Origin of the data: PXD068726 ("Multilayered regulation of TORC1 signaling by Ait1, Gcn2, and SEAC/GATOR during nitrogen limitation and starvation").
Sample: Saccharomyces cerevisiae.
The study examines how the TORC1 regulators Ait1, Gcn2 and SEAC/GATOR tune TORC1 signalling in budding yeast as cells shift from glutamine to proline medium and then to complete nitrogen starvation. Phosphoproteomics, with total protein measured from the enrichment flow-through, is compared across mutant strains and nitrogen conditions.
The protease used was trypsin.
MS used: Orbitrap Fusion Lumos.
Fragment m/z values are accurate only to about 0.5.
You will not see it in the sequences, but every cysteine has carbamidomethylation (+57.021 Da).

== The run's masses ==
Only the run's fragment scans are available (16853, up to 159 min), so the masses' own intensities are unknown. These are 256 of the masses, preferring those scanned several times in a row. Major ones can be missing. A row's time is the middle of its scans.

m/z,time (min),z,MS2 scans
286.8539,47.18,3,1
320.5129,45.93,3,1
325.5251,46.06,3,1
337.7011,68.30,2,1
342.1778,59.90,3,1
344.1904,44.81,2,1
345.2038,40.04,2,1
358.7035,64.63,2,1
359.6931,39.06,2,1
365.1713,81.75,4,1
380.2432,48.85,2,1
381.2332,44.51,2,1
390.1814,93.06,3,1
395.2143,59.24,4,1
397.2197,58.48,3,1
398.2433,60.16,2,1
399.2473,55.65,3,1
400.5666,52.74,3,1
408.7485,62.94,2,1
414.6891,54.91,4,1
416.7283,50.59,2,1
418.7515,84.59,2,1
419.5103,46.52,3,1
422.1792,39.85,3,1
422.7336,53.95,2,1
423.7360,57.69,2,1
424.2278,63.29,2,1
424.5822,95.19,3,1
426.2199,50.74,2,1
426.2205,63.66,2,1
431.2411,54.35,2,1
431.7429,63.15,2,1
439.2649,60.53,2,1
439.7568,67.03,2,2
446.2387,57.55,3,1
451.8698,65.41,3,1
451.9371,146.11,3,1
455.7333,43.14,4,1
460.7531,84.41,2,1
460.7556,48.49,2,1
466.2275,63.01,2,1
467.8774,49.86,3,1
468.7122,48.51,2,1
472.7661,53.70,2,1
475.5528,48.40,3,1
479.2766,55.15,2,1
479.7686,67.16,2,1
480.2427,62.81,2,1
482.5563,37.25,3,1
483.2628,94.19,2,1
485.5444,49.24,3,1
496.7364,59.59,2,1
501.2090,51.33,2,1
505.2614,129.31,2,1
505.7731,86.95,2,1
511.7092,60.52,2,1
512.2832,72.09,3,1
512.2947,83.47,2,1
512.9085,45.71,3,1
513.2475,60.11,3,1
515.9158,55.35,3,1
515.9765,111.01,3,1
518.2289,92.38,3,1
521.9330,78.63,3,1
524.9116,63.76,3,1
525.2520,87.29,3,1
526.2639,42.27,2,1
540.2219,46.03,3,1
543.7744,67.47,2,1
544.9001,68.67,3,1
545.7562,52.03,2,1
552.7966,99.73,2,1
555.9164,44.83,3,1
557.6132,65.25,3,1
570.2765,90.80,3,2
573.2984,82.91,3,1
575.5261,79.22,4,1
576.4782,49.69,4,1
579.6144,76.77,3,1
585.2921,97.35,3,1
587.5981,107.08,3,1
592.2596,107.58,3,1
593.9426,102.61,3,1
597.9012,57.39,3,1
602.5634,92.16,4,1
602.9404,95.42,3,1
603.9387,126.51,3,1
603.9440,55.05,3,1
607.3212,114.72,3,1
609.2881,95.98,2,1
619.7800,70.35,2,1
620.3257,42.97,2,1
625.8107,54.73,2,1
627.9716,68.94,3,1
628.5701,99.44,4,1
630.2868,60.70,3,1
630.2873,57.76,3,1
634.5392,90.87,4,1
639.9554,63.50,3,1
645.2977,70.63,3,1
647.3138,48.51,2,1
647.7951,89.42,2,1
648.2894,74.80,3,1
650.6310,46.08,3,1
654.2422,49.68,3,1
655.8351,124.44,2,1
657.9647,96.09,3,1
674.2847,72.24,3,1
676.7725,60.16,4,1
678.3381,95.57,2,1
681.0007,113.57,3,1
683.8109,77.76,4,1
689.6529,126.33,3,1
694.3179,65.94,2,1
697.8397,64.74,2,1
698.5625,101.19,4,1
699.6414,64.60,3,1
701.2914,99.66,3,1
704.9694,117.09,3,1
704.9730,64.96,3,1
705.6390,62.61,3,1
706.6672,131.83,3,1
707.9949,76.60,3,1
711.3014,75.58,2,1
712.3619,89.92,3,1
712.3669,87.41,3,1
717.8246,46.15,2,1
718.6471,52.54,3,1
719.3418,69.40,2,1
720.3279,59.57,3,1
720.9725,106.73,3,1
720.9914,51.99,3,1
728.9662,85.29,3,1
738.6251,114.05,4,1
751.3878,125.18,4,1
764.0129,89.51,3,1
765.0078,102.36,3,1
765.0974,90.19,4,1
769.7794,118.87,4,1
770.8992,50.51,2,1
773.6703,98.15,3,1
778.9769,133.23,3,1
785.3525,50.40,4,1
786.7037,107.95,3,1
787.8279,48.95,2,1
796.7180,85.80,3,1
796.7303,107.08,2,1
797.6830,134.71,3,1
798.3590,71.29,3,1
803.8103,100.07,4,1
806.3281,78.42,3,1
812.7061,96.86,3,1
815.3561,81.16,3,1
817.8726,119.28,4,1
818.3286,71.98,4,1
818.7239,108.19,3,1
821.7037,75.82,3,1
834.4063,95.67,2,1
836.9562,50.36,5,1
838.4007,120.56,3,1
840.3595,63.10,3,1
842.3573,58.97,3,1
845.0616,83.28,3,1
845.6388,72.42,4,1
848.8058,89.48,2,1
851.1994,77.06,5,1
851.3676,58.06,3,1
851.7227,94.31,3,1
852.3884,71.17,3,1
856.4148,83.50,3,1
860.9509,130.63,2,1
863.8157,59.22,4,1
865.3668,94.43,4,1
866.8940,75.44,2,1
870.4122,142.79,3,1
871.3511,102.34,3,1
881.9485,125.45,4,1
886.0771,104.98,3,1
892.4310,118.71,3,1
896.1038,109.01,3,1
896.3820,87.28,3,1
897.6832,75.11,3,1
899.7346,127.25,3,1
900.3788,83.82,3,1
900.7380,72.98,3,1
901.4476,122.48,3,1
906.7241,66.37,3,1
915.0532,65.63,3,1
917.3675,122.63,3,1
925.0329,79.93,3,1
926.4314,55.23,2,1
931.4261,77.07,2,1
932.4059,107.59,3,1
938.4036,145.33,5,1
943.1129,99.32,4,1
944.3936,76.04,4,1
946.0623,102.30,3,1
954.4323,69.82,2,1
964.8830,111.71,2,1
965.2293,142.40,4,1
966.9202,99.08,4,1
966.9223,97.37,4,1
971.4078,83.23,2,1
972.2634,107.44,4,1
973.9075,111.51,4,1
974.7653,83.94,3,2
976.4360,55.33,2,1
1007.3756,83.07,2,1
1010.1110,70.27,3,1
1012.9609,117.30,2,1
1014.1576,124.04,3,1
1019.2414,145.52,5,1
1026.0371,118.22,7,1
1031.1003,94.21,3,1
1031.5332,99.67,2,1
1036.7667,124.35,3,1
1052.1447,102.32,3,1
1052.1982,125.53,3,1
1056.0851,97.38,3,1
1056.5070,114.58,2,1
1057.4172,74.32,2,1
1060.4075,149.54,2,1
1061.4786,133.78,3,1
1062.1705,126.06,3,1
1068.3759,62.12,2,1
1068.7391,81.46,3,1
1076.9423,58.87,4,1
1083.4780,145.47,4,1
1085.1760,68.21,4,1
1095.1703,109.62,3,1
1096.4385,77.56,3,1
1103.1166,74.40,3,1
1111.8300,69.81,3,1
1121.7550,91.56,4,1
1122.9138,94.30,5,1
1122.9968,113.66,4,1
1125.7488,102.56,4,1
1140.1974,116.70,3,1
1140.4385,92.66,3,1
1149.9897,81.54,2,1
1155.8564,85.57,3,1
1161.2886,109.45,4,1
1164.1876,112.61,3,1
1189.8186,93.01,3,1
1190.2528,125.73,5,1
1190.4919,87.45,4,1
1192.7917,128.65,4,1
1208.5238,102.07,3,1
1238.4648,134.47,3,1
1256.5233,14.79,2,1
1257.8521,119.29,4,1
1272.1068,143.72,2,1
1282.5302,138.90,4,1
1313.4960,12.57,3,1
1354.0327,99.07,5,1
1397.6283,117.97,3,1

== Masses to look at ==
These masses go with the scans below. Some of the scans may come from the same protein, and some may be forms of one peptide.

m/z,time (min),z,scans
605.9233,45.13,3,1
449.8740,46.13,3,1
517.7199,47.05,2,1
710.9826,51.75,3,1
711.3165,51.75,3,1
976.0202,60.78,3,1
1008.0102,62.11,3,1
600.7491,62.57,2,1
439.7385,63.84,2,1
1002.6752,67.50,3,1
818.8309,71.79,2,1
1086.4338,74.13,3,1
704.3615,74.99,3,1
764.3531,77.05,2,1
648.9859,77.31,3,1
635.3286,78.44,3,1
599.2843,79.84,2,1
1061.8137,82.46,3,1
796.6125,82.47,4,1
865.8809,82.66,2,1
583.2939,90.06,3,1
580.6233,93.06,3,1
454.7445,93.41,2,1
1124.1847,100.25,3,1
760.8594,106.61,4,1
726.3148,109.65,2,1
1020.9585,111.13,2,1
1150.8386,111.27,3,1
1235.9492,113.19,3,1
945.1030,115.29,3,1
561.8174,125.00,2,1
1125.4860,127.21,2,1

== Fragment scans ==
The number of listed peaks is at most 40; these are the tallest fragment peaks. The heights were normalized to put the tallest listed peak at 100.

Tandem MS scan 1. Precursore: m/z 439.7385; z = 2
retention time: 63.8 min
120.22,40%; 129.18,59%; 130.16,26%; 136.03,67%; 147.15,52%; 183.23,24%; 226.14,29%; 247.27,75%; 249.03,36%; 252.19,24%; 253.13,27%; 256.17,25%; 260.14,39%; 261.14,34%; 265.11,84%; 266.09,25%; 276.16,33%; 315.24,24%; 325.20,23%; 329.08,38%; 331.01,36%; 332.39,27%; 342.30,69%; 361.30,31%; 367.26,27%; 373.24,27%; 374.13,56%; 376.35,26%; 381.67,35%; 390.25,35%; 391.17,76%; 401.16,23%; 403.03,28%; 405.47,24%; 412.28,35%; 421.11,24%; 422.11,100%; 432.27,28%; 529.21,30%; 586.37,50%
Proposed peptide: EYGPATLK 95%
Protein: GMP synthase [glutamine-hydrolyzing] (GUA1, P38625)
Assignments: 136.03 imm(Y) | 147.15 y1 | 260.14 y2 | 265.11 a2 | 361.30 y3 | 432.27 y4 | 529.21 y5 | 586.37 y6

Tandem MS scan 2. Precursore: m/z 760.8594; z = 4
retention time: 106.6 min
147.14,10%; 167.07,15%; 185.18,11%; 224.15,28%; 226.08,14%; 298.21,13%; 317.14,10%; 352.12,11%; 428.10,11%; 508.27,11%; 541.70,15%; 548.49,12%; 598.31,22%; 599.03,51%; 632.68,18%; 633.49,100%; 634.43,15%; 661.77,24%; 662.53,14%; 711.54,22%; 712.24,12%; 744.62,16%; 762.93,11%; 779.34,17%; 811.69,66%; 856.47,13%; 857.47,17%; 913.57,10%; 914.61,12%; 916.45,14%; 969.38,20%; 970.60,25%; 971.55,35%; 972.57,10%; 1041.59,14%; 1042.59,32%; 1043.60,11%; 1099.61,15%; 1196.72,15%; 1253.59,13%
Proposed peptide: SSSPS(+79.97)PSTPPVTTLPSLASSYHSNTQSSR 20%; else SSSPSPSTPPVT(+79.97)TLPSLASSYHSNTQSSR 20%; else SSS(+79.97)PSPSTPPVTTLPSLASSYHSNTQSSR 15%; else SSSPSPSTPPVTT(+79.97)LPSLASSYHSNTQSSR 15%; else other 30%
The doubt is over which residue is modified.
Protein: Protein SDS23 (SDS23, P53172), if the peptide is right
Assignments, taking the likeliest candidate: 147.14 a2 | 428.10 b5-H3PO4 | 508.27 b5-H2O | 661.77 b14-H3PO4^2 | 762.93 y14^2 | 779.34 y7 | 811.69 y15^2 | 916.45 y8 | 969.38 y18^2 | 1253.59 y11

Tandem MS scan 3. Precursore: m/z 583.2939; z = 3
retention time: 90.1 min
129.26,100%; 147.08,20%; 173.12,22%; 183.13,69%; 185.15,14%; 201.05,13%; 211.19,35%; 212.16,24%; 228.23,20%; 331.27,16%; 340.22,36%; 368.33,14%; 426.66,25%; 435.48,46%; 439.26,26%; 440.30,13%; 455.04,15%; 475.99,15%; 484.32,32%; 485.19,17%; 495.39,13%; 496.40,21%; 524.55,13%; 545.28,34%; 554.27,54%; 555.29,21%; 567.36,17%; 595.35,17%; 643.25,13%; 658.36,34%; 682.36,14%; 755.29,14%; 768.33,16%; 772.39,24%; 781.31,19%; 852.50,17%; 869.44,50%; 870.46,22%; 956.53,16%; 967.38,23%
Proposed peptide: VKPIEVDPNLS(+79.97)EAEK 99%
Protein: General amino-acid permease GAP1 (GAP1, P19145)
Assignments: 147.08 y1 | 228.23 b2 | 426.66 y7-H2O^2 | 435.48 y7^2 or y8-H3PO4^2 | 484.32 y8^2 | 545.28 y5-H3PO4 | 567.36 b5 | 643.25 y5 | 658.36 y6-H3PO4 | 772.39 y7-H3PO4 | 781.31 b7 | 869.44 y8-H3PO4 | 870.46 y8-H3PO4 isotope | 967.38 y8

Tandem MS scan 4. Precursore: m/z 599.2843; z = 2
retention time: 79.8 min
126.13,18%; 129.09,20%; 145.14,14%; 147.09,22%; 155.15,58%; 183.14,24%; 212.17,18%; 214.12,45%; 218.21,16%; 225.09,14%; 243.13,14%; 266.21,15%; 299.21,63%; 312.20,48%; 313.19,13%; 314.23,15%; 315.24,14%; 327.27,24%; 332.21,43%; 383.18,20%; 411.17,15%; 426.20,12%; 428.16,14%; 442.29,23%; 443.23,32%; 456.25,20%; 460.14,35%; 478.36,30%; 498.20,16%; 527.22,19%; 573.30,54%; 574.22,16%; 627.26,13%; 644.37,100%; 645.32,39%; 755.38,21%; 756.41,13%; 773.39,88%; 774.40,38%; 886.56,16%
Proposed peptide: SGS(+79.97)LEALQNAK 90%; else S(+79.97)GSLEALQNAK 10%
The doubt is over which residue is modified.
Protein: Regulator of phospholipase D SRF1 (SRF1, Q12516)
Assignments, taking the likeliest candidate: 129.09 y1-H2O | 145.14 b2 | 147.09 y1 | 214.12 b3-H3PO4 | 218.21 y2 | 312.20 b3 | 327.27 b4-H3PO4 | 332.21 y3 | 442.29 y4-H2O | 456.25 b5-H3PO4 | 460.14 y4 | 478.36 y9-H3PO4^2 | 527.22 b6-H3PO4 | 573.30 y5 | 574.22 y5 isotope | 644.37 y6 | 645.32 y6 isotope | 755.38 y7-H2O | 773.39 y7 | 774.40 y7 isotope | 886.56 y8

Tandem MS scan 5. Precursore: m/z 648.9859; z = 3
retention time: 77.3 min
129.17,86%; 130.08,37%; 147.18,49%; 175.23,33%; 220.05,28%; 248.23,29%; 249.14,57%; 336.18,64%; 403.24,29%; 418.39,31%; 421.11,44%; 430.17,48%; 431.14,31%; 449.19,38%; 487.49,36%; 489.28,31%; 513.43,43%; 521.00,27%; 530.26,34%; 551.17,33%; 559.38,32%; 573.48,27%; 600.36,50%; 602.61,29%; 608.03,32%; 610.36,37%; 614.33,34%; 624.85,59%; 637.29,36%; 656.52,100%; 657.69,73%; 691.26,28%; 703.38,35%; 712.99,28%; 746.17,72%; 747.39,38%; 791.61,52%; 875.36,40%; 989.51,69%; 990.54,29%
Proposed peptide: QHSLPS(+79.97)PKNESEILER picked at isotope +1 99%
Protein: Serine/threonine-protein kinase KIN2 (KIN2, P13186)
Assignments: 175.23 y1 | 248.23 b2-H2O | 530.26 y4 | 559.38 y9^2 | 573.48 y15-H3PO4^3 | 608.03 y10^2 | 691.26 y11^2 | 746.17 y6 | 875.36 y7 | 989.51 y8 | 990.54 y8 isotope

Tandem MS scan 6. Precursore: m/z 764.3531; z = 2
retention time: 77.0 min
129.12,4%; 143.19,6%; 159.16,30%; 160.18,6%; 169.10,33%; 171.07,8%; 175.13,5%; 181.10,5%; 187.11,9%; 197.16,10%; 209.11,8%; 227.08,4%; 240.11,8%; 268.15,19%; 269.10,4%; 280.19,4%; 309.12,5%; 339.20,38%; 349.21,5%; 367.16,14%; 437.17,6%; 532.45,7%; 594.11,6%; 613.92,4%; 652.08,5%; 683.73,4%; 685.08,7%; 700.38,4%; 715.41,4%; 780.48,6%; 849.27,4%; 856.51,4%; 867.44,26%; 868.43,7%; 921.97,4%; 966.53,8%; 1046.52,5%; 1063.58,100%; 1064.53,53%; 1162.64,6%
Proposed peptide: ST(+79.97)PVPVSGEYQQR 70%; else S(+79.97)TPVPVSGEYQQR 25%
The doubt is over which residue is modified.
Protein: Serine/threonine-protein kinase KIN2 (KIN2, P13186)
Assignments, taking the likeliest candidate: 171.07 b2-H3PO4 | 175.13 y1 | 268.15 b3-H3PO4 | 269.10 b2 | 367.16 b4-H3PO4 | 437.17 a4 | 532.45 y9^2 | 780.48 y6 | 867.44 y7 | 868.43 y7 isotope | 966.53 y8 | 1046.52 y9-NH3 | 1063.58 y9 | 1064.53 y9 isotope | 1162.64 y10

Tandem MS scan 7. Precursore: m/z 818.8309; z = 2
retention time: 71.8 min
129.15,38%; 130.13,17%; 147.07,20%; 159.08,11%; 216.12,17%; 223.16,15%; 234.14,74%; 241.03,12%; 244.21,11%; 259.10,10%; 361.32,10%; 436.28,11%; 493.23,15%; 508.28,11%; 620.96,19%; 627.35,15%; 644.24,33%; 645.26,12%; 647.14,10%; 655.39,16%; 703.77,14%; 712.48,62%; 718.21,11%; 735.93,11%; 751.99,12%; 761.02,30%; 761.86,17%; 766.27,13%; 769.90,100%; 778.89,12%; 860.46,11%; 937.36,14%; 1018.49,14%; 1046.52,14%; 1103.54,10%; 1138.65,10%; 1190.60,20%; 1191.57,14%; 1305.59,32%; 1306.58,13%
Proposed peptide: DNS(+79.97)FRGGSGWGSDSK 90%; else DNSFRGGS(+79.97)GWGSDSK 10%
The doubt is over which residue is modified.
Protein: ATP-dependent RNA helicase DED1 (DED1, P06634)
Assignments, taking the likeliest candidate: 129.15 y1-H2O | 147.07 y1 | 159.08 imm(W) | 216.12 y2-H2O | 234.14 y2 | 436.28 y4 | 493.23 y5 | 620.96 y12^2 | 655.39 y13-H3PO4^2 | 712.48 y14-H3PO4^2 | 718.21 y7-H2O | 761.02 y14^2 | 769.90 prec-H3PO4^2 | 860.46 b9-H3PO4 | 937.36 y10 | 1046.52 b10-H3PO4 | 1103.54 b11-H3PO4 | 1190.60 b12-H3PO4 | 1191.57 b12-H3PO4 isotope | 1305.59 b13-H3PO4 | 1306.58 b13-H3PO4 isotope

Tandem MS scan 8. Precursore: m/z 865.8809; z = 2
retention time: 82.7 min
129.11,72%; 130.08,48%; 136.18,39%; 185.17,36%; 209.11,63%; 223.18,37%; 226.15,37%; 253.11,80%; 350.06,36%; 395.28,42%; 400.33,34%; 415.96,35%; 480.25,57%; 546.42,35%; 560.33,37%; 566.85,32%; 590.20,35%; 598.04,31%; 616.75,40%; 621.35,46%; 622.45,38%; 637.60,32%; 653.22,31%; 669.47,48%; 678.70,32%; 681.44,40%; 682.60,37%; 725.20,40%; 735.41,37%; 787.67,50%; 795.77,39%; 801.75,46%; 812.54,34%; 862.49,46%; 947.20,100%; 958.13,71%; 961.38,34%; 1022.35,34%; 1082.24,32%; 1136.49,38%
Proposed peptide: HDNLSS(+79.97)SSSDIIYGR 25%; else HDNLSSSSS(+79.97)DIIYGR 20%; else HDNLSSS(+79.97)SSDIIYGR 15%; else HDNLS(+79.97)SSSSDIIYGR 15%; else other 25%
The doubt is over which residue is modified.
Protein: Protein CCC1 (CCC1, P47818), if the peptide is right
Assignments, taking the likeliest candidate: 136.18 imm(Y) | 253.11 b2 | 350.06 b3-NH3 | 395.28 y3 | 480.25 b4 | 621.35 y5

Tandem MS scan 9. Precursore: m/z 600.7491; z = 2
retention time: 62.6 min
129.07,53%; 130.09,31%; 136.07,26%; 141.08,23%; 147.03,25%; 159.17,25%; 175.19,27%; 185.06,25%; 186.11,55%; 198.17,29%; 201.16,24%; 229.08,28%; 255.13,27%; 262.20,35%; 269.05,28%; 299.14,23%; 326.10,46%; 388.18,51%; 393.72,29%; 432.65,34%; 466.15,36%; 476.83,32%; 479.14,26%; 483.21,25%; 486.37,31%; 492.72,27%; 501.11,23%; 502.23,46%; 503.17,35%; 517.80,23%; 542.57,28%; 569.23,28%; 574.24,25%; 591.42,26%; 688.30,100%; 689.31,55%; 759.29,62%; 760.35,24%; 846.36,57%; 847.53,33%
Proposed peptide: AGGASAGGWGS(+79.97)SR 80%; else AGGASAGGWGSS(+79.97)R 20%
The doubt is over which residue is modified.
Protein: ATP-dependent RNA helicase DED1 (DED1, P06634)
Assignments, taking the likeliest candidate: 129.07 b2 | 159.17 imm(W) | 175.19 y1 | 186.11 b3 | 229.08 a4 | 262.20 y2 | 326.10 b5-H2O | 388.18 y4-H3PO4 | 393.72 y7^2 | 486.37 y4 | 574.24 y5-H3PO4 | 688.30 y7-H3PO4 | 689.31 y7-H3PO4 isotope | 846.36 y9-H3PO4 | 847.53 y9-H3PO4 isotope

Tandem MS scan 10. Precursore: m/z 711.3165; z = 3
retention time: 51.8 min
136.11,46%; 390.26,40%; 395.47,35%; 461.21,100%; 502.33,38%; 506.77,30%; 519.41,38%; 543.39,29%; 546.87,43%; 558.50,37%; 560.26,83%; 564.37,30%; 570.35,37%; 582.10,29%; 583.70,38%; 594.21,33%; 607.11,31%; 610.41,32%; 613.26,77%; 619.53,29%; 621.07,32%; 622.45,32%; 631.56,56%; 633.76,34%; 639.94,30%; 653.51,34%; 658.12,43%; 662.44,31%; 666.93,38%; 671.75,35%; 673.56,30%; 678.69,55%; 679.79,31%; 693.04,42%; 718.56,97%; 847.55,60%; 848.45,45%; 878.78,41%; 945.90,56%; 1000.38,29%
Proposed peptide: AAMEREQS(+79.97)DGEESAVASRK picked at isotope +1 95%
Protein: ATP-dependent DNA helicase PIF1 (PIF1, P07271)
Assignments: 390.26 y3 | 461.21 y4 | 543.39 y5-NH3 | 560.26 y5 | 631.56 y6 | 662.44 b18^3 | 678.69 prec-H3PO4^3 | 718.56 y7 | 847.55 y8 | 1000.38 b9-H3PO4

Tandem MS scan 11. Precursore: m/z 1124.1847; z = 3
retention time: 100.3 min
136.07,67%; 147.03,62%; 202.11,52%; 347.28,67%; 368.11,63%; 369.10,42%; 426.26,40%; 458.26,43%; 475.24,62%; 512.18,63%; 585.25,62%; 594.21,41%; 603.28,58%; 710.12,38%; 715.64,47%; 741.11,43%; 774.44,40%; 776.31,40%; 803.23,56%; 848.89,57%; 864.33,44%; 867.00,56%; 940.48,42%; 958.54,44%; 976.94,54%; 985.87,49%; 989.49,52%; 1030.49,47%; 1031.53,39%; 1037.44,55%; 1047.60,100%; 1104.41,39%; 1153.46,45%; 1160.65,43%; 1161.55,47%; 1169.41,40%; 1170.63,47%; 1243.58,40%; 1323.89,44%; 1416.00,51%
Proposed peptide: INNSGSNNNDNSNYTQSPSNSLEDSIQQTVK picked at isotope +1 90%
Protein: Transcription factor RLM1 (RLM1, Q12224)
Assignments: 136.07 imm(Y) | 147.03 y1 | 347.28 y3 | 475.24 y4 | 603.28 y5 | 803.23 y7 | 1030.49 b10 | 1031.53 b10 isotope | 1047.60 y9 | 1160.65 y10 | 1170.63 y21^2

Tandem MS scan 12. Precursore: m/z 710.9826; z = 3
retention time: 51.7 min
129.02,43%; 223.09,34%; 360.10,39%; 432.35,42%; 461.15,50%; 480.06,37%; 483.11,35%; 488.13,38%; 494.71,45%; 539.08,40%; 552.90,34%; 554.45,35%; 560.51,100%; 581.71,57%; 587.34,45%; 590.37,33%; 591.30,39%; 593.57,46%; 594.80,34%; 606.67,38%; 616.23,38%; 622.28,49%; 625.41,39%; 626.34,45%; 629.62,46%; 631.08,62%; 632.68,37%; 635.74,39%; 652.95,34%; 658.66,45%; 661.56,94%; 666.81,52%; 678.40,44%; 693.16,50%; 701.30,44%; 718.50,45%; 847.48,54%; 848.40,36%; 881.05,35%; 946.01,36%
Proposed peptide: AAMEREQS(+79.97)DGEESAVASRK 90%
Protein: ATP-dependent DNA helicase PIF1 (PIF1, P07271)
Assignments: 461.15 y4 | 560.51 y5 | 658.66 y12^2 or b12-H3PO4^2 | 678.40 prec-H3PO4^3 | 718.50 y7 | 847.48 y8 | 848.40 y8 isotope

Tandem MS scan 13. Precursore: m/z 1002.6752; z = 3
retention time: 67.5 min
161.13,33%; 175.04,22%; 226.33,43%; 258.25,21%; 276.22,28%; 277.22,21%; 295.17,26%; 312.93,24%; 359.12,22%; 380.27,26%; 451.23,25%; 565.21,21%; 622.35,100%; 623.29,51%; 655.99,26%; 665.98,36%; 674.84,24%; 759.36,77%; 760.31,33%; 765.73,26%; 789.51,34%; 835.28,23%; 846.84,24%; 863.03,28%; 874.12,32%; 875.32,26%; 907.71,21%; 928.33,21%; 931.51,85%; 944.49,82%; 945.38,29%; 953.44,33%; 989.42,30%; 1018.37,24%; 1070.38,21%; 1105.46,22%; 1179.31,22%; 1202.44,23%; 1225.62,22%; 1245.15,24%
Proposed peptide: GMNQS(+79.97)ENDDDENNDEDDDDHGNFER 90%
Protein: Transcription factor RLM1 (RLM1, Q12224)
Assignments: 161.13 a2 | 175.04 y1 | 226.33 y3^2 | 380.27 y6^2 | 451.23 y3 | 565.21 y4 | 622.35 y5 | 623.29 y5 isotope | 674.84 y11^2 | 759.36 y6 | 760.31 y6 isotope | 789.51 y13^2 | 928.33 a8 | 989.42 y8 | 1202.44 y10-NH3

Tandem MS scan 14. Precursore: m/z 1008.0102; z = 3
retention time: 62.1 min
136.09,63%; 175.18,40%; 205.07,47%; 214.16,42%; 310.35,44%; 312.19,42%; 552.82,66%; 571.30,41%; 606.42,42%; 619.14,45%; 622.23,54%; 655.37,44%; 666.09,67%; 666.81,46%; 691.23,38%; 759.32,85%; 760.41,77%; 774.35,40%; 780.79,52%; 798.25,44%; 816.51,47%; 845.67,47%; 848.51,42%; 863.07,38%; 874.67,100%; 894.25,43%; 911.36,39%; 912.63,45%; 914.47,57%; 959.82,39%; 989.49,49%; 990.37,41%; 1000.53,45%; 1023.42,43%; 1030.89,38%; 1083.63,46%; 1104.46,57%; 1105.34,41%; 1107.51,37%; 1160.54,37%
Relative to scan 13, the neutral mass is about 16.01 Da heavier. Shared peaks include scan 13's y1, y5, y6 and y8.
Proposed peptide: GM(+15.99)NQS(+79.97)ENDDDENNDEDDDDHGNFER 90%
Protein: Transcription factor RLM1 (RLM1, Q12224)
Assignments: 175.18 y1 | 205.07 b2 | 622.23 y5 | 759.32 y6 | 959.82 b16^2 | 989.49 y8 | 1083.63 y18^2 | 1104.46 y9 | 1105.34 y9 isotope

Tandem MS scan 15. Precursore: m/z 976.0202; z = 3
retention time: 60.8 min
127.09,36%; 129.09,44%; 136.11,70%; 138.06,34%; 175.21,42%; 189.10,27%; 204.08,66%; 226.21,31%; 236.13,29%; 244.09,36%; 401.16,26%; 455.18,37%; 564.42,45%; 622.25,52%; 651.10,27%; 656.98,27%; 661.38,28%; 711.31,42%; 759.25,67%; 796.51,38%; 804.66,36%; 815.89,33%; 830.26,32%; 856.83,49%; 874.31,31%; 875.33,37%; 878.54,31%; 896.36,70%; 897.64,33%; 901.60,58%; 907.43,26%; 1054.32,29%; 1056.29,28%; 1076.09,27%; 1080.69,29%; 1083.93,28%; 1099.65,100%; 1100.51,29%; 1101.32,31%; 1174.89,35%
Compared with scan 13, the neutral mass is about 79.96 Da lighter. Recurring here: scan 13's y1, y3^2, y5 and y6.
Proposed peptide: GMNQSENDDDENNDEDDDDHGNFER 90%
Protein: Transcription factor RLM1 (RLM1, Q12224)
Assignments: 175.21 y1 | 189.10 b2 | 226.21 y3^2 | 622.25 y5 | 759.25 y6 | 874.31 y7 | 875.33 y22^3 | 907.43 y23-H2O^3

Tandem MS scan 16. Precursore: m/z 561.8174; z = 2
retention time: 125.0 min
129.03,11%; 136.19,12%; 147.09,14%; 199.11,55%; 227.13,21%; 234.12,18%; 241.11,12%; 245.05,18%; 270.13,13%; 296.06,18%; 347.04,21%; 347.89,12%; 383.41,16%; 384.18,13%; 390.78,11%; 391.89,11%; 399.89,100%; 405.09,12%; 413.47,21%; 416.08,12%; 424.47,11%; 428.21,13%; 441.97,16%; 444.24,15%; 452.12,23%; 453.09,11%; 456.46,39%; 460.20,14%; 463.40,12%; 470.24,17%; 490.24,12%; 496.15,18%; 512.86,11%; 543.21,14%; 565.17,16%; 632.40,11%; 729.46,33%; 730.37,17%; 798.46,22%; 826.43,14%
Proposed peptide: LLS(+79.97)PTALISK 99%
Protein: Transcription factor RLM1 (RLM1, Q12224)
Assignments: 129.03 y1-H2O | 147.09 y1 | 199.11 a2 | 227.13 b2 | 234.12 y2 | 399.89 y8-H3PO4^2 | 456.46 y9-H3PO4^2 | 460.20 y4 | 512.86 prec-H3PO4^2 | 632.40 y6 | 729.46 y7 | 730.37 y7 isotope | 798.46 y8-H3PO4

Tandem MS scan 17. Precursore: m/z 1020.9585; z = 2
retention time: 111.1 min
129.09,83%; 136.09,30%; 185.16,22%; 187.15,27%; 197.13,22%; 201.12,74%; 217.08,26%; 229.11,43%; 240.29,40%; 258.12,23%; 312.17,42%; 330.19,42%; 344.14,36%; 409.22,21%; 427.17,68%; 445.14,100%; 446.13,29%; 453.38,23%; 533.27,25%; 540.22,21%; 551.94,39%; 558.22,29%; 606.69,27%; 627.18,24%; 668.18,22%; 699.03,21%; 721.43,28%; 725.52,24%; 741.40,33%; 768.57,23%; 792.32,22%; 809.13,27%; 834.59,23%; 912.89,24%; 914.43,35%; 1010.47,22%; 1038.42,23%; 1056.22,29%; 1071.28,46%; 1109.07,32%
Proposed peptide: DLDTLYLVHNNADEKS(+79.97)N 99%
Protein: CDC48-associated ubiquitin-like/zinc finger protein 1 (CUZ1, P53899)
Assignments: 136.09 imm(Y) | 201.12 a2 | 229.11 b2 | 330.19 y3-H3PO4 | 344.14 b3 | 427.17 b4-H2O | 445.14 b4 | 446.13 b4 isotope | 540.22 b5-H2O or y4-NH3 | 558.22 b5 | 721.43 b6 | 834.59 b7 | 914.43 y16-H3PO4^2 | 1010.47 y9-H3PO4

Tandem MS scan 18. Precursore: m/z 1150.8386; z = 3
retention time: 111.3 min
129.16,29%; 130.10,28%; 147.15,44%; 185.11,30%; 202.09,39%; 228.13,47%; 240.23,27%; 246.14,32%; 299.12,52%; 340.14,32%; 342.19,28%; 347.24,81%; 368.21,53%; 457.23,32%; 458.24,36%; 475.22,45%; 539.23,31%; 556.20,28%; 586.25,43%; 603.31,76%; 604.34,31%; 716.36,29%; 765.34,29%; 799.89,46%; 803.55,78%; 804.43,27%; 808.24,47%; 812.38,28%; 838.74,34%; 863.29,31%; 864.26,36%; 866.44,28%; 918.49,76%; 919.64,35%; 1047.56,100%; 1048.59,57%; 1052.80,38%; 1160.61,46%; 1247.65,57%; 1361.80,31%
Proposed peptide: INNSGSNNNDNSNYTQS(+79.97)PSNSLEDSIQQTVK picked at isotope +1 55%; else INNSGS(+79.97)NNNDNSNYTQSPSNSLEDSIQQTVK picked at isotope +1 10%; else INNSGSNNNDNSNYTQSPS(+79.97)NSLEDSIQQTVK picked at isotope +1 10%; else INNS(+79.97)GSNNNDNSNYTQSPSNSLEDSIQQTVK picked at isotope +1 5%; else other 20%
The doubt is over which residue is modified.
Protein: Transcription factor RLM1 (RLM1, Q12224)
Assignments, taking the likeliest candidate: 129.16 y1-H2O | 147.15 y1 | 228.13 b2 | 246.14 y2 | 342.19 b3 | 347.24 y3 | 475.22 y4 | 556.20 b6-NH3 | 603.31 y5 | 604.34 y5 isotope | 716.36 y6 | 803.55 y7 | 804.43 y7 isotope | 918.49 y8 | 919.64 y8 isotope | 1047.56 y9 | 1048.59 y9 isotope | 1052.80 y18^2 or b20-H3PO4^2 | 1160.61 y10 | 1247.65 y11 | 1361.80 y12

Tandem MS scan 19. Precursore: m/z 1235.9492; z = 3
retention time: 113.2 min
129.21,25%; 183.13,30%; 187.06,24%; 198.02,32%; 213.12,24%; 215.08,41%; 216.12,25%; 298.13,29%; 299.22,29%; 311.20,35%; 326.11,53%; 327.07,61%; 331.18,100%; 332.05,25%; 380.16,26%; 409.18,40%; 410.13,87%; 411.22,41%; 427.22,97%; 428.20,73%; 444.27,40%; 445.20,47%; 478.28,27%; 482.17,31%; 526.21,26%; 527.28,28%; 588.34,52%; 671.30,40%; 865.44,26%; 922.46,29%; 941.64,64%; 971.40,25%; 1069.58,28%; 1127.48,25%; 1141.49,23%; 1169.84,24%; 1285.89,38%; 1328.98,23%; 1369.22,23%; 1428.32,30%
Proposed peptide: QSQTVPLTTTLTGRPPSTFSGPETSNGPPT(+79.97)GSLPSK 40%; else QSQTVPLT(+79.97)TTLTGRPPSTFSGPETSNGPPTGSLPSK 20%; else QSQTVPLTTTLTGRPPSTFSGPETSNGPPTGS(+79.97)LPSK 5%; else other 35%
The doubt is over which residue is modified.
Protein: Transcription factor RLM1 (RLM1, Q12224), if the peptide is right
Assignments, taking the likeliest candidate: 129.21 y1-H2O | 198.02 b2-H2O | 326.11 b3-H2O | 327.07 b3-NH3 | 331.18 y3 | 427.22 b4-H2O or y4-NH3 | 444.27 y4 | 445.20 b4 | 482.17 y9^2 | 526.21 b5-H2O | 527.28 b5-NH3 | 588.34 y6 | 671.30 y7-H3PO4 | 865.44 y9-H3PO4 | 922.46 y10-H3PO4 | 971.40 y19^2

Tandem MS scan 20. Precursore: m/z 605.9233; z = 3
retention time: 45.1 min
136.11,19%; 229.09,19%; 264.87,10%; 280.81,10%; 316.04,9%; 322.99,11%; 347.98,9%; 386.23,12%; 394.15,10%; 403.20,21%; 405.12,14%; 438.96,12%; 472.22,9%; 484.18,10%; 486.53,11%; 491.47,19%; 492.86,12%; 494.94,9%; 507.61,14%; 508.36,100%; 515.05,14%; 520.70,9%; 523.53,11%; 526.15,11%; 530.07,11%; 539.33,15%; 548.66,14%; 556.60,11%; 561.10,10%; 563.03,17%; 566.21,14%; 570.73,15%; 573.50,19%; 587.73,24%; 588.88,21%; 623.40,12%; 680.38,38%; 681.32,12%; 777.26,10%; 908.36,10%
Proposed peptide: NNSSNYNNNNGGYNGGR 90%
Protein: ATP-dependent RNA helicase DED1 (DED1, P06634)
Assignments: 136.11 imm(Y) | 229.09 b2 | 316.04 b3 | 386.23 y4-NH3 or b4-NH3 | 403.20 y4 or b4 | 566.21 y5 | 623.40 y6 | 680.38 y7 | 681.32 y7 isotope | 908.36 b8 or y9

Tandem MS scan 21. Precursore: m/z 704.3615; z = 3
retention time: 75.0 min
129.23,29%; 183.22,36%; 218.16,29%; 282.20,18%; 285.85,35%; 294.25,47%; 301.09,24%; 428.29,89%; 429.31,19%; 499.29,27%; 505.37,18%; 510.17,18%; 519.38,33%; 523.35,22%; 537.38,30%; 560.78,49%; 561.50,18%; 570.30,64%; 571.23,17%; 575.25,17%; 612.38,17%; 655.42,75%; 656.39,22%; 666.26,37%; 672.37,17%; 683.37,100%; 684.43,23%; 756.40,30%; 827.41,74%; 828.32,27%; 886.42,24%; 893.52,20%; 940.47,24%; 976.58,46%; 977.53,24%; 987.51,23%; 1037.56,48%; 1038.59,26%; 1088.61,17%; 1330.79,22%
Proposed peptide: RGQNNIPLT(+79.97)PLATNTHQR 99%
Protein: Serine/threonine-protein kinase KIN2 (KIN2, P13186)
Assignments: 285.85 b5^2 | 428.29 a4 | 519.38 y9^2 | 523.35 y4-H2O | 537.38 b10-H3PO4^2 | 560.78 y10-H3PO4^2 | 570.30 b5 | 571.23 b5 isotope | 655.42 y5 | 656.39 y5 isotope | 666.26 y11^2 | 683.37 b6 | 684.43 b6 isotope | 756.40 y6 | 827.41 y7 | 828.32 y7 isotope | 893.52 b8 | 940.47 y8 | 976.58 b9-H3PO4 | 977.53 b9-H3PO4 isotope | 1037.56 y9 | 1038.59 y9 isotope | 1330.79 y12-H3PO4

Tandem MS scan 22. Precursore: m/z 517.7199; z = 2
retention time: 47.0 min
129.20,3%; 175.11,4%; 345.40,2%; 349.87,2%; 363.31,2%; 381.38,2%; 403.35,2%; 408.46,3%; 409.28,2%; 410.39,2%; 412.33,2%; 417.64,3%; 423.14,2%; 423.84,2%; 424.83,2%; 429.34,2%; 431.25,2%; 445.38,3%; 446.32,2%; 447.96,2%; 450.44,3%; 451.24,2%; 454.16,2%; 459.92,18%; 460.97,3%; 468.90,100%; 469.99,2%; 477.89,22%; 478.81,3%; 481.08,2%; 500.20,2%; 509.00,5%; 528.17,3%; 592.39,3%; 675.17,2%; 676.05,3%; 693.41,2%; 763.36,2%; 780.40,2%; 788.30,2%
Proposed peptide: SST(+79.97)LPGLS(+79.97)I 30%; else other 70%
Protein: Polyadenylation factor subunit 2 (PFS2, P42841), if the peptide is right
Assignments: 175.11 b2

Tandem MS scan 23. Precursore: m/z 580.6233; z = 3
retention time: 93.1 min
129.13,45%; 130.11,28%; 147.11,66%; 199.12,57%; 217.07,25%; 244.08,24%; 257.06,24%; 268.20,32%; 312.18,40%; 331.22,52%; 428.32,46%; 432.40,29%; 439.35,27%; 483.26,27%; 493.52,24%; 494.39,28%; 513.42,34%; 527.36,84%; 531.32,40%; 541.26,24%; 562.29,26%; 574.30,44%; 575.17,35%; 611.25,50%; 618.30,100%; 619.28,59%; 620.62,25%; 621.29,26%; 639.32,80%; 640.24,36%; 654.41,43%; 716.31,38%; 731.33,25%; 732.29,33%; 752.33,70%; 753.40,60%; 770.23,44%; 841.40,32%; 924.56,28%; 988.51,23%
Proposed peptide: RDS(+79.97)SIIM(+15.99)ANEPVAIK 70%; else RDSS(+79.97)IIM(+15.99)ANEPVAIK 25%
The doubt is over which residue is modified.
Protein: Casein kinase I homolog 3 (YCK3, P39962)
Assignments, taking the likeliest candidate: 129.13 a1 or y1-H2O | 147.11 y1 | 244.08 a2 | 331.22 y3 | 527.36 y5 | 541.26 b5-H3PO4 | 621.29 b5-H2O | 639.32 b5 | 640.24 b5 isotope | 654.41 b6-H3PO4 | 752.33 b6 | 841.40 y8 | 988.51 y9

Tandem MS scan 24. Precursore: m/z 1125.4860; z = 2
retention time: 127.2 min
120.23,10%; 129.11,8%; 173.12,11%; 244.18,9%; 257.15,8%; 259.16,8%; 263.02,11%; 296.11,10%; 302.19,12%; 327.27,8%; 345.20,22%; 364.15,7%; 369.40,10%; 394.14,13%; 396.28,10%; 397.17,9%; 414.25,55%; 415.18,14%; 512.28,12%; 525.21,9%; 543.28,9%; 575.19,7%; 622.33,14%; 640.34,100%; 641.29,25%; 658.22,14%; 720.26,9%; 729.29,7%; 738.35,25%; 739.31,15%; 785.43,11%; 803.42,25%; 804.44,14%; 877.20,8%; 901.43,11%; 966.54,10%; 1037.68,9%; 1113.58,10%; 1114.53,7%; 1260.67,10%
Proposed peptide: ATFDSNQQFFYYPES(+79.97)PTK 98%
Protein: Uncharacterized protein YML119W (YML119W, Q03208)
Assignments: 120.23 imm(F) | 129.11 y1-H2O | 173.12 b2 | 302.19 b3-H2O | 327.27 y3-H2O | 345.20 y3 | 414.25 y4-H3PO4 | 415.18 y4-H3PO4 isotope | 512.28 y4 | 543.28 y5-H3PO4 | 640.34 y6-H3PO4 | 641.29 y5 | 720.26 y6-H2O | 738.35 y6 | 739.31 y6 isotope | 803.42 y7-H3PO4 | 804.44 y7-H3PO4 isotope | 901.43 y7 | 966.54 y8-H3PO4 | 1113.58 y9-H3PO4 | 1114.53 y9-H3PO4 isotope | 1260.67 y10-H3PO4

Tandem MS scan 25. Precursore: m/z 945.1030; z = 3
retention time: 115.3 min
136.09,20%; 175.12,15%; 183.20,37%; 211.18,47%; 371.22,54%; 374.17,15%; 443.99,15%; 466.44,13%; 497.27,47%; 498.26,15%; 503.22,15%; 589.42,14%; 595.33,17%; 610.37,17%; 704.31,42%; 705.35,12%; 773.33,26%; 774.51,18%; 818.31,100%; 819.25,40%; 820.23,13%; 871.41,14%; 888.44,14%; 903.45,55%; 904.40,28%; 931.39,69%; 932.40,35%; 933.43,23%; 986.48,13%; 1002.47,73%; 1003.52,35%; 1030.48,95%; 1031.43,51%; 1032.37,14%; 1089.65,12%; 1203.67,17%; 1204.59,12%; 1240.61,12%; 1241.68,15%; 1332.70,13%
Proposed peptide: SRETDDNIVPLYENSNDYIGS(+79.97)PVR 99%
Protein: Uncharacterized membrane protein YMR155W (YMR155W, Q03795)
Assignments: 136.09 imm(Y) | 175.12 y1 | 371.22 y3 | 466.44 b8^2 | 497.27 y5-H3PO4 | 498.26 y5-H3PO4 isotope | 595.33 y5 | 610.37 y6-H3PO4 | 704.31 b6 | 705.35 b6 isotope | 773.33 y7-H3PO4 | 818.31 b7 | 819.25 b7 isotope | 871.41 y7 | 888.44 y8-H3PO4 | 903.45 a8 or y16-H3PO4^2 | 931.39 b8 | 932.40 b8 isotope | 986.48 y8 | 1002.47 y9-H3PO4 | 1003.52 y9-H3PO4 isotope | 1030.48 b9 | 1031.43 b9 isotope | 1089.65 y10-H3PO4 | 1203.67 y11-H3PO4 | 1204.59 y11-H3PO4 isotope | 1240.61 b11 | 1332.70 y12-H3PO4

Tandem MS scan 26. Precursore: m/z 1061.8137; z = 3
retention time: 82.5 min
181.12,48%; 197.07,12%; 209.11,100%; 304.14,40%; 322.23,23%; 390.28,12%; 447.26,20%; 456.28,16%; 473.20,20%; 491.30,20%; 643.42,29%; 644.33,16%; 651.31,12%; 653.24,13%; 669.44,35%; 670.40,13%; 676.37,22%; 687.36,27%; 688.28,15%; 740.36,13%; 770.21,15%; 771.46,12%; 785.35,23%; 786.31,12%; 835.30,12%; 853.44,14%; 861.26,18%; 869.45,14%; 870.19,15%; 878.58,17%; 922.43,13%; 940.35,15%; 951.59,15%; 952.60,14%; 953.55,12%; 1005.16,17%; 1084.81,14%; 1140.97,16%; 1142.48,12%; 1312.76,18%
Proposed peptide: HALSEDSISHTGN(+0.98)GSSSSPSSASLT(+79.97)PVTSSSK 30%; else HALSEDSISHTGNGSSSSPSSASLTPVTS(+79.97)SSK picked at isotope +1 20%; else HALSEDSISHTGNGSSSSPSSASLTPVTSSS(+79.97)K picked at isotope +1 15%; else HALSEDSISHTGNGSSSSPSSASLTPVTSS(+79.97)SK picked at isotope +1 15%; else other 20%
Protein: Ubiquitin ligase-binding protein BUL1 (BUL1, P48524)
Assignments, taking the likeliest candidate: 181.12 a2 | 209.11 b2 | 304.14 b3-H2O or y3-NH3 | 322.23 b3 | 390.28 y4-H2O | 653.24 b6 | 687.36 y7-H2O | 688.28 y7-H2O isotope | 740.36 b7 | 835.30 b17^2 or b8-H2O | 853.44 b8 | 869.45 b18-H2O^2 or y8-NH3 | 878.58 b18^2 | 940.35 b9 | 1005.16 y22-H3PO4^2 or b21-H2O^2

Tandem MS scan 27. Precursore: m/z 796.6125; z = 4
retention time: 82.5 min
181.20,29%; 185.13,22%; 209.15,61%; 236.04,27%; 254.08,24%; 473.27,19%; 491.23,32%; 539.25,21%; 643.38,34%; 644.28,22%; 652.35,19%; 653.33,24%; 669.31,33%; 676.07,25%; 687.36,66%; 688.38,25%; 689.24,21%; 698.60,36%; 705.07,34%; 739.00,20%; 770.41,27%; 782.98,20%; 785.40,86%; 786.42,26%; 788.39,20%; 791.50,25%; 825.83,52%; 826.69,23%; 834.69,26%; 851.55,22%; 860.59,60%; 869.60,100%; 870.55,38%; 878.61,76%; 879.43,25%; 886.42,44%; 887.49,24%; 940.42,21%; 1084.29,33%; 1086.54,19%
Proposed peptide: HALSEDSISHTGN(+0.98)GSSSSPSSASLTPVTSSS(+79.97)K 90%
Protein: Ubiquitin ligase-binding protein BUL1 (BUL1, P48524)
Assignments: 181.20 a2 | 209.15 b2 | 491.23 y5-H3PO4 | 539.25 b10^2 | 653.33 b6 | 676.07 b13^2 | 687.36 y7-H3PO4 | 785.40 y7 | 786.42 y7 isotope | 788.39 y8-H3PO4 | 791.50 b16^2 | 869.60 b18-H2O^2 | 878.61 b18^2 | 886.42 y8 | 887.49 y8 isotope | 940.42 b9 | 1084.29 b23-H2O^2 | 1086.54 y10

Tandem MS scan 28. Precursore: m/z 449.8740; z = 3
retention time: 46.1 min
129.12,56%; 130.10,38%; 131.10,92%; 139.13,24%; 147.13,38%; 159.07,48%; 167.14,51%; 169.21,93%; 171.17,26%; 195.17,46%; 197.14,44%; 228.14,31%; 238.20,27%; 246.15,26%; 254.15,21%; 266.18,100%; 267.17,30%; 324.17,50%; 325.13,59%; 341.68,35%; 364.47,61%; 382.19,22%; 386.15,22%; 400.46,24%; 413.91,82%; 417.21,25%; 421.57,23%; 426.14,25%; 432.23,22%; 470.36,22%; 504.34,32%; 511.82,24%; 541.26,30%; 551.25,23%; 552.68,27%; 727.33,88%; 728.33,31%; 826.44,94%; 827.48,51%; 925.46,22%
Proposed peptide: SAS(+79.97)PVVGEHQEK 90%; else S(+79.97)ASPVVGEHQEK 10%
The doubt is over which residue is modified.
Protein: Serine/threonine-protein kinase KIN2 (KIN2, P13186)
Assignments, taking the likeliest candidate: 129.12 y1-H2O | 131.10 a2 | 147.13 y1 | 159.07 b2 | 228.14 b3-H3PO4 | 325.13 b4-H3PO4 | 341.68 y9^3 | 364.47 y6^2 | 386.15 y3-H2O | 413.91 y7^2 | 417.21 prec-H3PO4^3 | 511.82 y9^2 | 541.26 y4 | 552.68 b11-H3PO4^2 | 727.33 y6 | 728.33 y6 isotope | 826.44 y7 | 827.48 y7 isotope | 925.46 y8

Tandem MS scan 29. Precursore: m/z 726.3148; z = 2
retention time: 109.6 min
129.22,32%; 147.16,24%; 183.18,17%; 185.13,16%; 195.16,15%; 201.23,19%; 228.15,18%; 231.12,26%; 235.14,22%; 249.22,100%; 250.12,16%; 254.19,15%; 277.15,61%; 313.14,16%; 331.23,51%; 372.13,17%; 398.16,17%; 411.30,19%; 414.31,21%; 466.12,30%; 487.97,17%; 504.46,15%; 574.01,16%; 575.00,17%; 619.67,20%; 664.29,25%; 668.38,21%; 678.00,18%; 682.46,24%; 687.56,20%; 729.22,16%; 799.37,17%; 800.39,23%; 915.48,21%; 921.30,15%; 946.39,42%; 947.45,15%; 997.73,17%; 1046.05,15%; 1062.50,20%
Proposed peptide: EFIFDSNST(+79.97)PSK 75%; else EFIFDSNS(+79.97)TPSK 10%; else EFIFDS(+79.97)NSTPSK 5%
The doubt is over which residue is modified.
Protein: Uncharacterized protein YBR138C (YBR138C, P38277)
Assignments, taking the likeliest candidate: 129.22 y1-H2O | 147.16 y1 | 249.22 a2 | 277.15 b2 | 313.14 y3-H2O | 331.23 y3 | 414.31 y4-H3PO4 | 800.39 y7 | 915.48 y8 | 1062.50 y9

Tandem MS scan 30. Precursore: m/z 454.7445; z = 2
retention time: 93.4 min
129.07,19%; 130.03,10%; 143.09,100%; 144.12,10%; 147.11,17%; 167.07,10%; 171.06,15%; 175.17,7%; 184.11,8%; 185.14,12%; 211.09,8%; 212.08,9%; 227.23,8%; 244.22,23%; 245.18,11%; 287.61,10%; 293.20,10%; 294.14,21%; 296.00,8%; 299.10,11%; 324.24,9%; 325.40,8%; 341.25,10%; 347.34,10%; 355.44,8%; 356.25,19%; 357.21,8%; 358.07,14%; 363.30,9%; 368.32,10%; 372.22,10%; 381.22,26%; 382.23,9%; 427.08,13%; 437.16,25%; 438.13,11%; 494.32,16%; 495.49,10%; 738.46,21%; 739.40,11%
Proposed peptide: GLDELSFK 99%
Protein: General amino-acid permease GAP1 (GAP1, P19145)
Assignments: 129.07 y1-H2O | 143.09 a2 | 147.11 y1 | 171.06 b2 | 294.14 y2 | 381.22 y3 | 382.23 y3 isotope | 494.32 y4 | 738.46 y6 | 739.40 y6 isotope

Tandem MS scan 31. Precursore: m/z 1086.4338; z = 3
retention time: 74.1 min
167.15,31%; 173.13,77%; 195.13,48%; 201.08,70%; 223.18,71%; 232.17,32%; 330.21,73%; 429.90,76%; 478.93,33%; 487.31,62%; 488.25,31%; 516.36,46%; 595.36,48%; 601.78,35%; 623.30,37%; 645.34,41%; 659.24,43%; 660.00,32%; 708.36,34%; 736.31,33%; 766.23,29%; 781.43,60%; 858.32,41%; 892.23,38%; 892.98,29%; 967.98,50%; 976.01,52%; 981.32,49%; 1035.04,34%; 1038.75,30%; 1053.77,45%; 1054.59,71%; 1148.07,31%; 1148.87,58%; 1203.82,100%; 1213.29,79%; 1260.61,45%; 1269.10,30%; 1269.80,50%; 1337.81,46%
Proposed peptide: SLEVGHIETQDCNDEDDNDDGERTNS(+79.97)GR 70%; else SLEVGHIETQDCNDEDDNDDGERT(+79.97)NSGR 25%
The doubt is over which residue is modified.
Protein: Ubiquitin carboxyl-terminal hydrolase 12 (UBP12, P39538)
Assignments, taking the likeliest candidate: 173.13 a2 | 201.08 b2 | 232.17 y2 | 330.21 b3 | 478.93 y8^2 | 623.30 b6 | 708.36 y12^2 or a7 | 736.31 b7 | 766.23 y13^2 | 781.43 y14-H3PO4^2 | 858.32 y8-H3PO4 | 1053.77 prec-H3PO4^3 | 1148.07 y20-H3PO4^2 | 1269.10 y22-H3PO4^2

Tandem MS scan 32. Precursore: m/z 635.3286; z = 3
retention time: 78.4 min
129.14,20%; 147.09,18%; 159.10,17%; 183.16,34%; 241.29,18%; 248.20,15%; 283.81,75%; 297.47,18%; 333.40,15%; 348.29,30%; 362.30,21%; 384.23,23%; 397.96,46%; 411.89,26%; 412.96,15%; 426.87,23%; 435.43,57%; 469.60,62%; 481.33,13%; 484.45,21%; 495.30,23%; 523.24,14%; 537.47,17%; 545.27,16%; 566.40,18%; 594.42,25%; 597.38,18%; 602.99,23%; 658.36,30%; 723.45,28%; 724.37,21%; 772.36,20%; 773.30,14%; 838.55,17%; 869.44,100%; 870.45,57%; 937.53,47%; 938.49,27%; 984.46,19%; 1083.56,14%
Relative to scan 3, the neutral mass is about 156.10 Da heavier. The peaks in common include that scan's y1 and y8^2. Moved by the same mass: that scan's b2 to 384.23 (b3 here), b5 to 723.45 (b6 here), b7 to 937.53 (b8 here).
Proposed peptide: RVKPIEVDPNLS(+79.97)EAEK 99%
Protein: General amino-acid permease GAP1 (GAP1, P19145)
Assignments: 129.14 a1 or y1-H2O | 147.09 y1 | 241.29 b4^2 | 362.30 b6^2 | 384.23 b3 | 411.89 b7^2 | 435.43 y8-H3PO4^2 | 469.60 b8^2 | 481.33 b4 | 484.45 y8^2 | 545.27 y5-H3PO4 | 594.42 b5 | 602.99 prec-H3PO4^3 | 658.36 y6-H3PO4 | 723.45 b6 | 772.36 y7-H3PO4 | 869.44 y8-H3PO4 | 937.53 b8 | 938.49 b8 isotope | 984.46 y9-H3PO4 | 1083.56 y10-H3PO4

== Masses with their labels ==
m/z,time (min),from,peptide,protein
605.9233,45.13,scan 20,NNSSNYNNNNGGYNGGR,DED1
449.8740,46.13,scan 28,SAS(+79.97)PVVGEHQEK (site uncertain),KIN2
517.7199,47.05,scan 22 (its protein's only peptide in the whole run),SST(+79.97)LPGLS(+79.97)I (only a guess),"PFS2, if the peptide is right (rests on one peptide)"
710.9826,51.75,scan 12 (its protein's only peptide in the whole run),AAMEREQS(+79.97)DGEESAVASRK,PIF1 (rests on one peptide)
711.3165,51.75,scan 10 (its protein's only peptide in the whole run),AAMEREQS(+79.97)DGEESAVASRK picked at isotope +1,PIF1 (rests on one peptide)
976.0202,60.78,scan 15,GMNQSENDDDENNDEDDDDHGNFER,RLM1
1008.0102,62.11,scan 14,GM(+15.99)NQS(+79.97)ENDDDENNDEDDDDHGNFER,RLM1
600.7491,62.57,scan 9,AGGASAGGWGS(+79.97)SR (site uncertain),DED1
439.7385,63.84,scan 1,EYGPATLK,GUA1
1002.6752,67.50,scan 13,GMNQS(+79.97)ENDDDENNDEDDDDHGNFER,RLM1
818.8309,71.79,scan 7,DNS(+79.97)FRGGSGWGSDSK (site uncertain),DED1
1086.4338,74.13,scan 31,SLEVGHIETQDCNDEDDNDDGERTNS(+79.97)GR (site uncertain),UBP12
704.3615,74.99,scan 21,RGQNNIPLT(+79.97)PLATNTHQR,KIN2
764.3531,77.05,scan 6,ST(+79.97)PVPVSGEYQQR (site uncertain),KIN2
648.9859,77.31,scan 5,QHSLPS(+79.97)PKNESEILER picked at isotope +1,KIN2
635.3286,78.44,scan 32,RVKPIEVDPNLS(+79.97)EAEK,GAP1
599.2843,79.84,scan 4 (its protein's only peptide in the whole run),SGS(+79.97)LEALQNAK (site uncertain),SRF1 (rests on one peptide)
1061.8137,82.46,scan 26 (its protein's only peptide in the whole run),HALSEDSISHTGN(+0.98)GSSSSPSSASLT(+79.97)PVTSSSK (modification uncertain),BUL1 (rests on one peptide)
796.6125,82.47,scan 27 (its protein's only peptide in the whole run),HALSEDSISHTGN(+0.98)GSSSSPSSASLTPVTSSS(+79.97)K,BUL1 (rests on one peptide)
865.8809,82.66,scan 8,HDNLSS(+79.97)SSSDIIYGR (only a guess),"CCC1, if the peptide is right"
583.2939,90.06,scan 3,VKPIEVDPNLS(+79.97)EAEK,GAP1
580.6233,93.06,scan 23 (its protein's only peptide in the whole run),RDS(+79.97)SIIM(+15.99)ANEPVAIK (site uncertain),YCK3 (rests on one peptide)
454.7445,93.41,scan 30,GLDELSFK,GAP1
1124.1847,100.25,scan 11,INNSGSNNNDNSNYTQSPSNSLEDSIQQTVK picked at isotope +1,RLM1
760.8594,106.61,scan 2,SSSPS(+79.97)PSTPPVTTLPSLASSYHSNTQSSR (only a guess),"SDS23, if the peptide is right"
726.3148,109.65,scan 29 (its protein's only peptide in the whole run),EFIFDSNST(+79.97)PSK (site uncertain),YBR138C (rests on one peptide)
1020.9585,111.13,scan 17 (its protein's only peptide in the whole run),DLDTLYLVHNNADEKS(+79.97)N,CUZ1 (rests on one peptide)
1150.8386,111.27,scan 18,INNSGSNNNDNSNYTQS(+79.97)PSNSLEDSIQQTVK picked at isotope +1 (site uncertain),RLM1
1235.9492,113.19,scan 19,QSQTVPLTTTLTGRPPSTFSGPETSNGPPT(+79.97)GSLPSK (only a guess),"RLM1, if the peptide is right"
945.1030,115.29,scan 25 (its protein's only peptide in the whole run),SRETDDNIVPLYENSNDYIGS(+79.97)PVR,YMR155W (rests on one peptide)
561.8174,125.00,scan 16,LLS(+79.97)PTALISK,RLM1
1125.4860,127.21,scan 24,ATFDSNQQFFYYPES(+79.97)PTK,YML119W

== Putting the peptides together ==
- Scans 3, 30 and 32: 3 peptides of General amino-acid permease GAP1 (GAP1, P19145). These scans cover residues 61-76 and 484-491 of its 602 residues.
- Scans 5, 6, 21 and 28: 4 peptides of Serine/threonine-protein kinase KIN2 (KIN2, P13186). These scans cover residues 141-156, 628-652 and 1023-1040 of its 1147 residues.
- Scans 7, 9 and 20: 3 peptides of ATP-dependent RNA helicase DED1 (DED1, P06634). These scans cover residues 35-51, 559-571 and 574-588 of its 604 residues.
- Scans 11, 13, 14, 15, 16 and 18: 3 peptides of Transcription factor RLM1 (RLM1, Q12224). These scans cover residues 116-140, 162-171 and 283-313 of its 676 residues. Scan 19 may belong here too.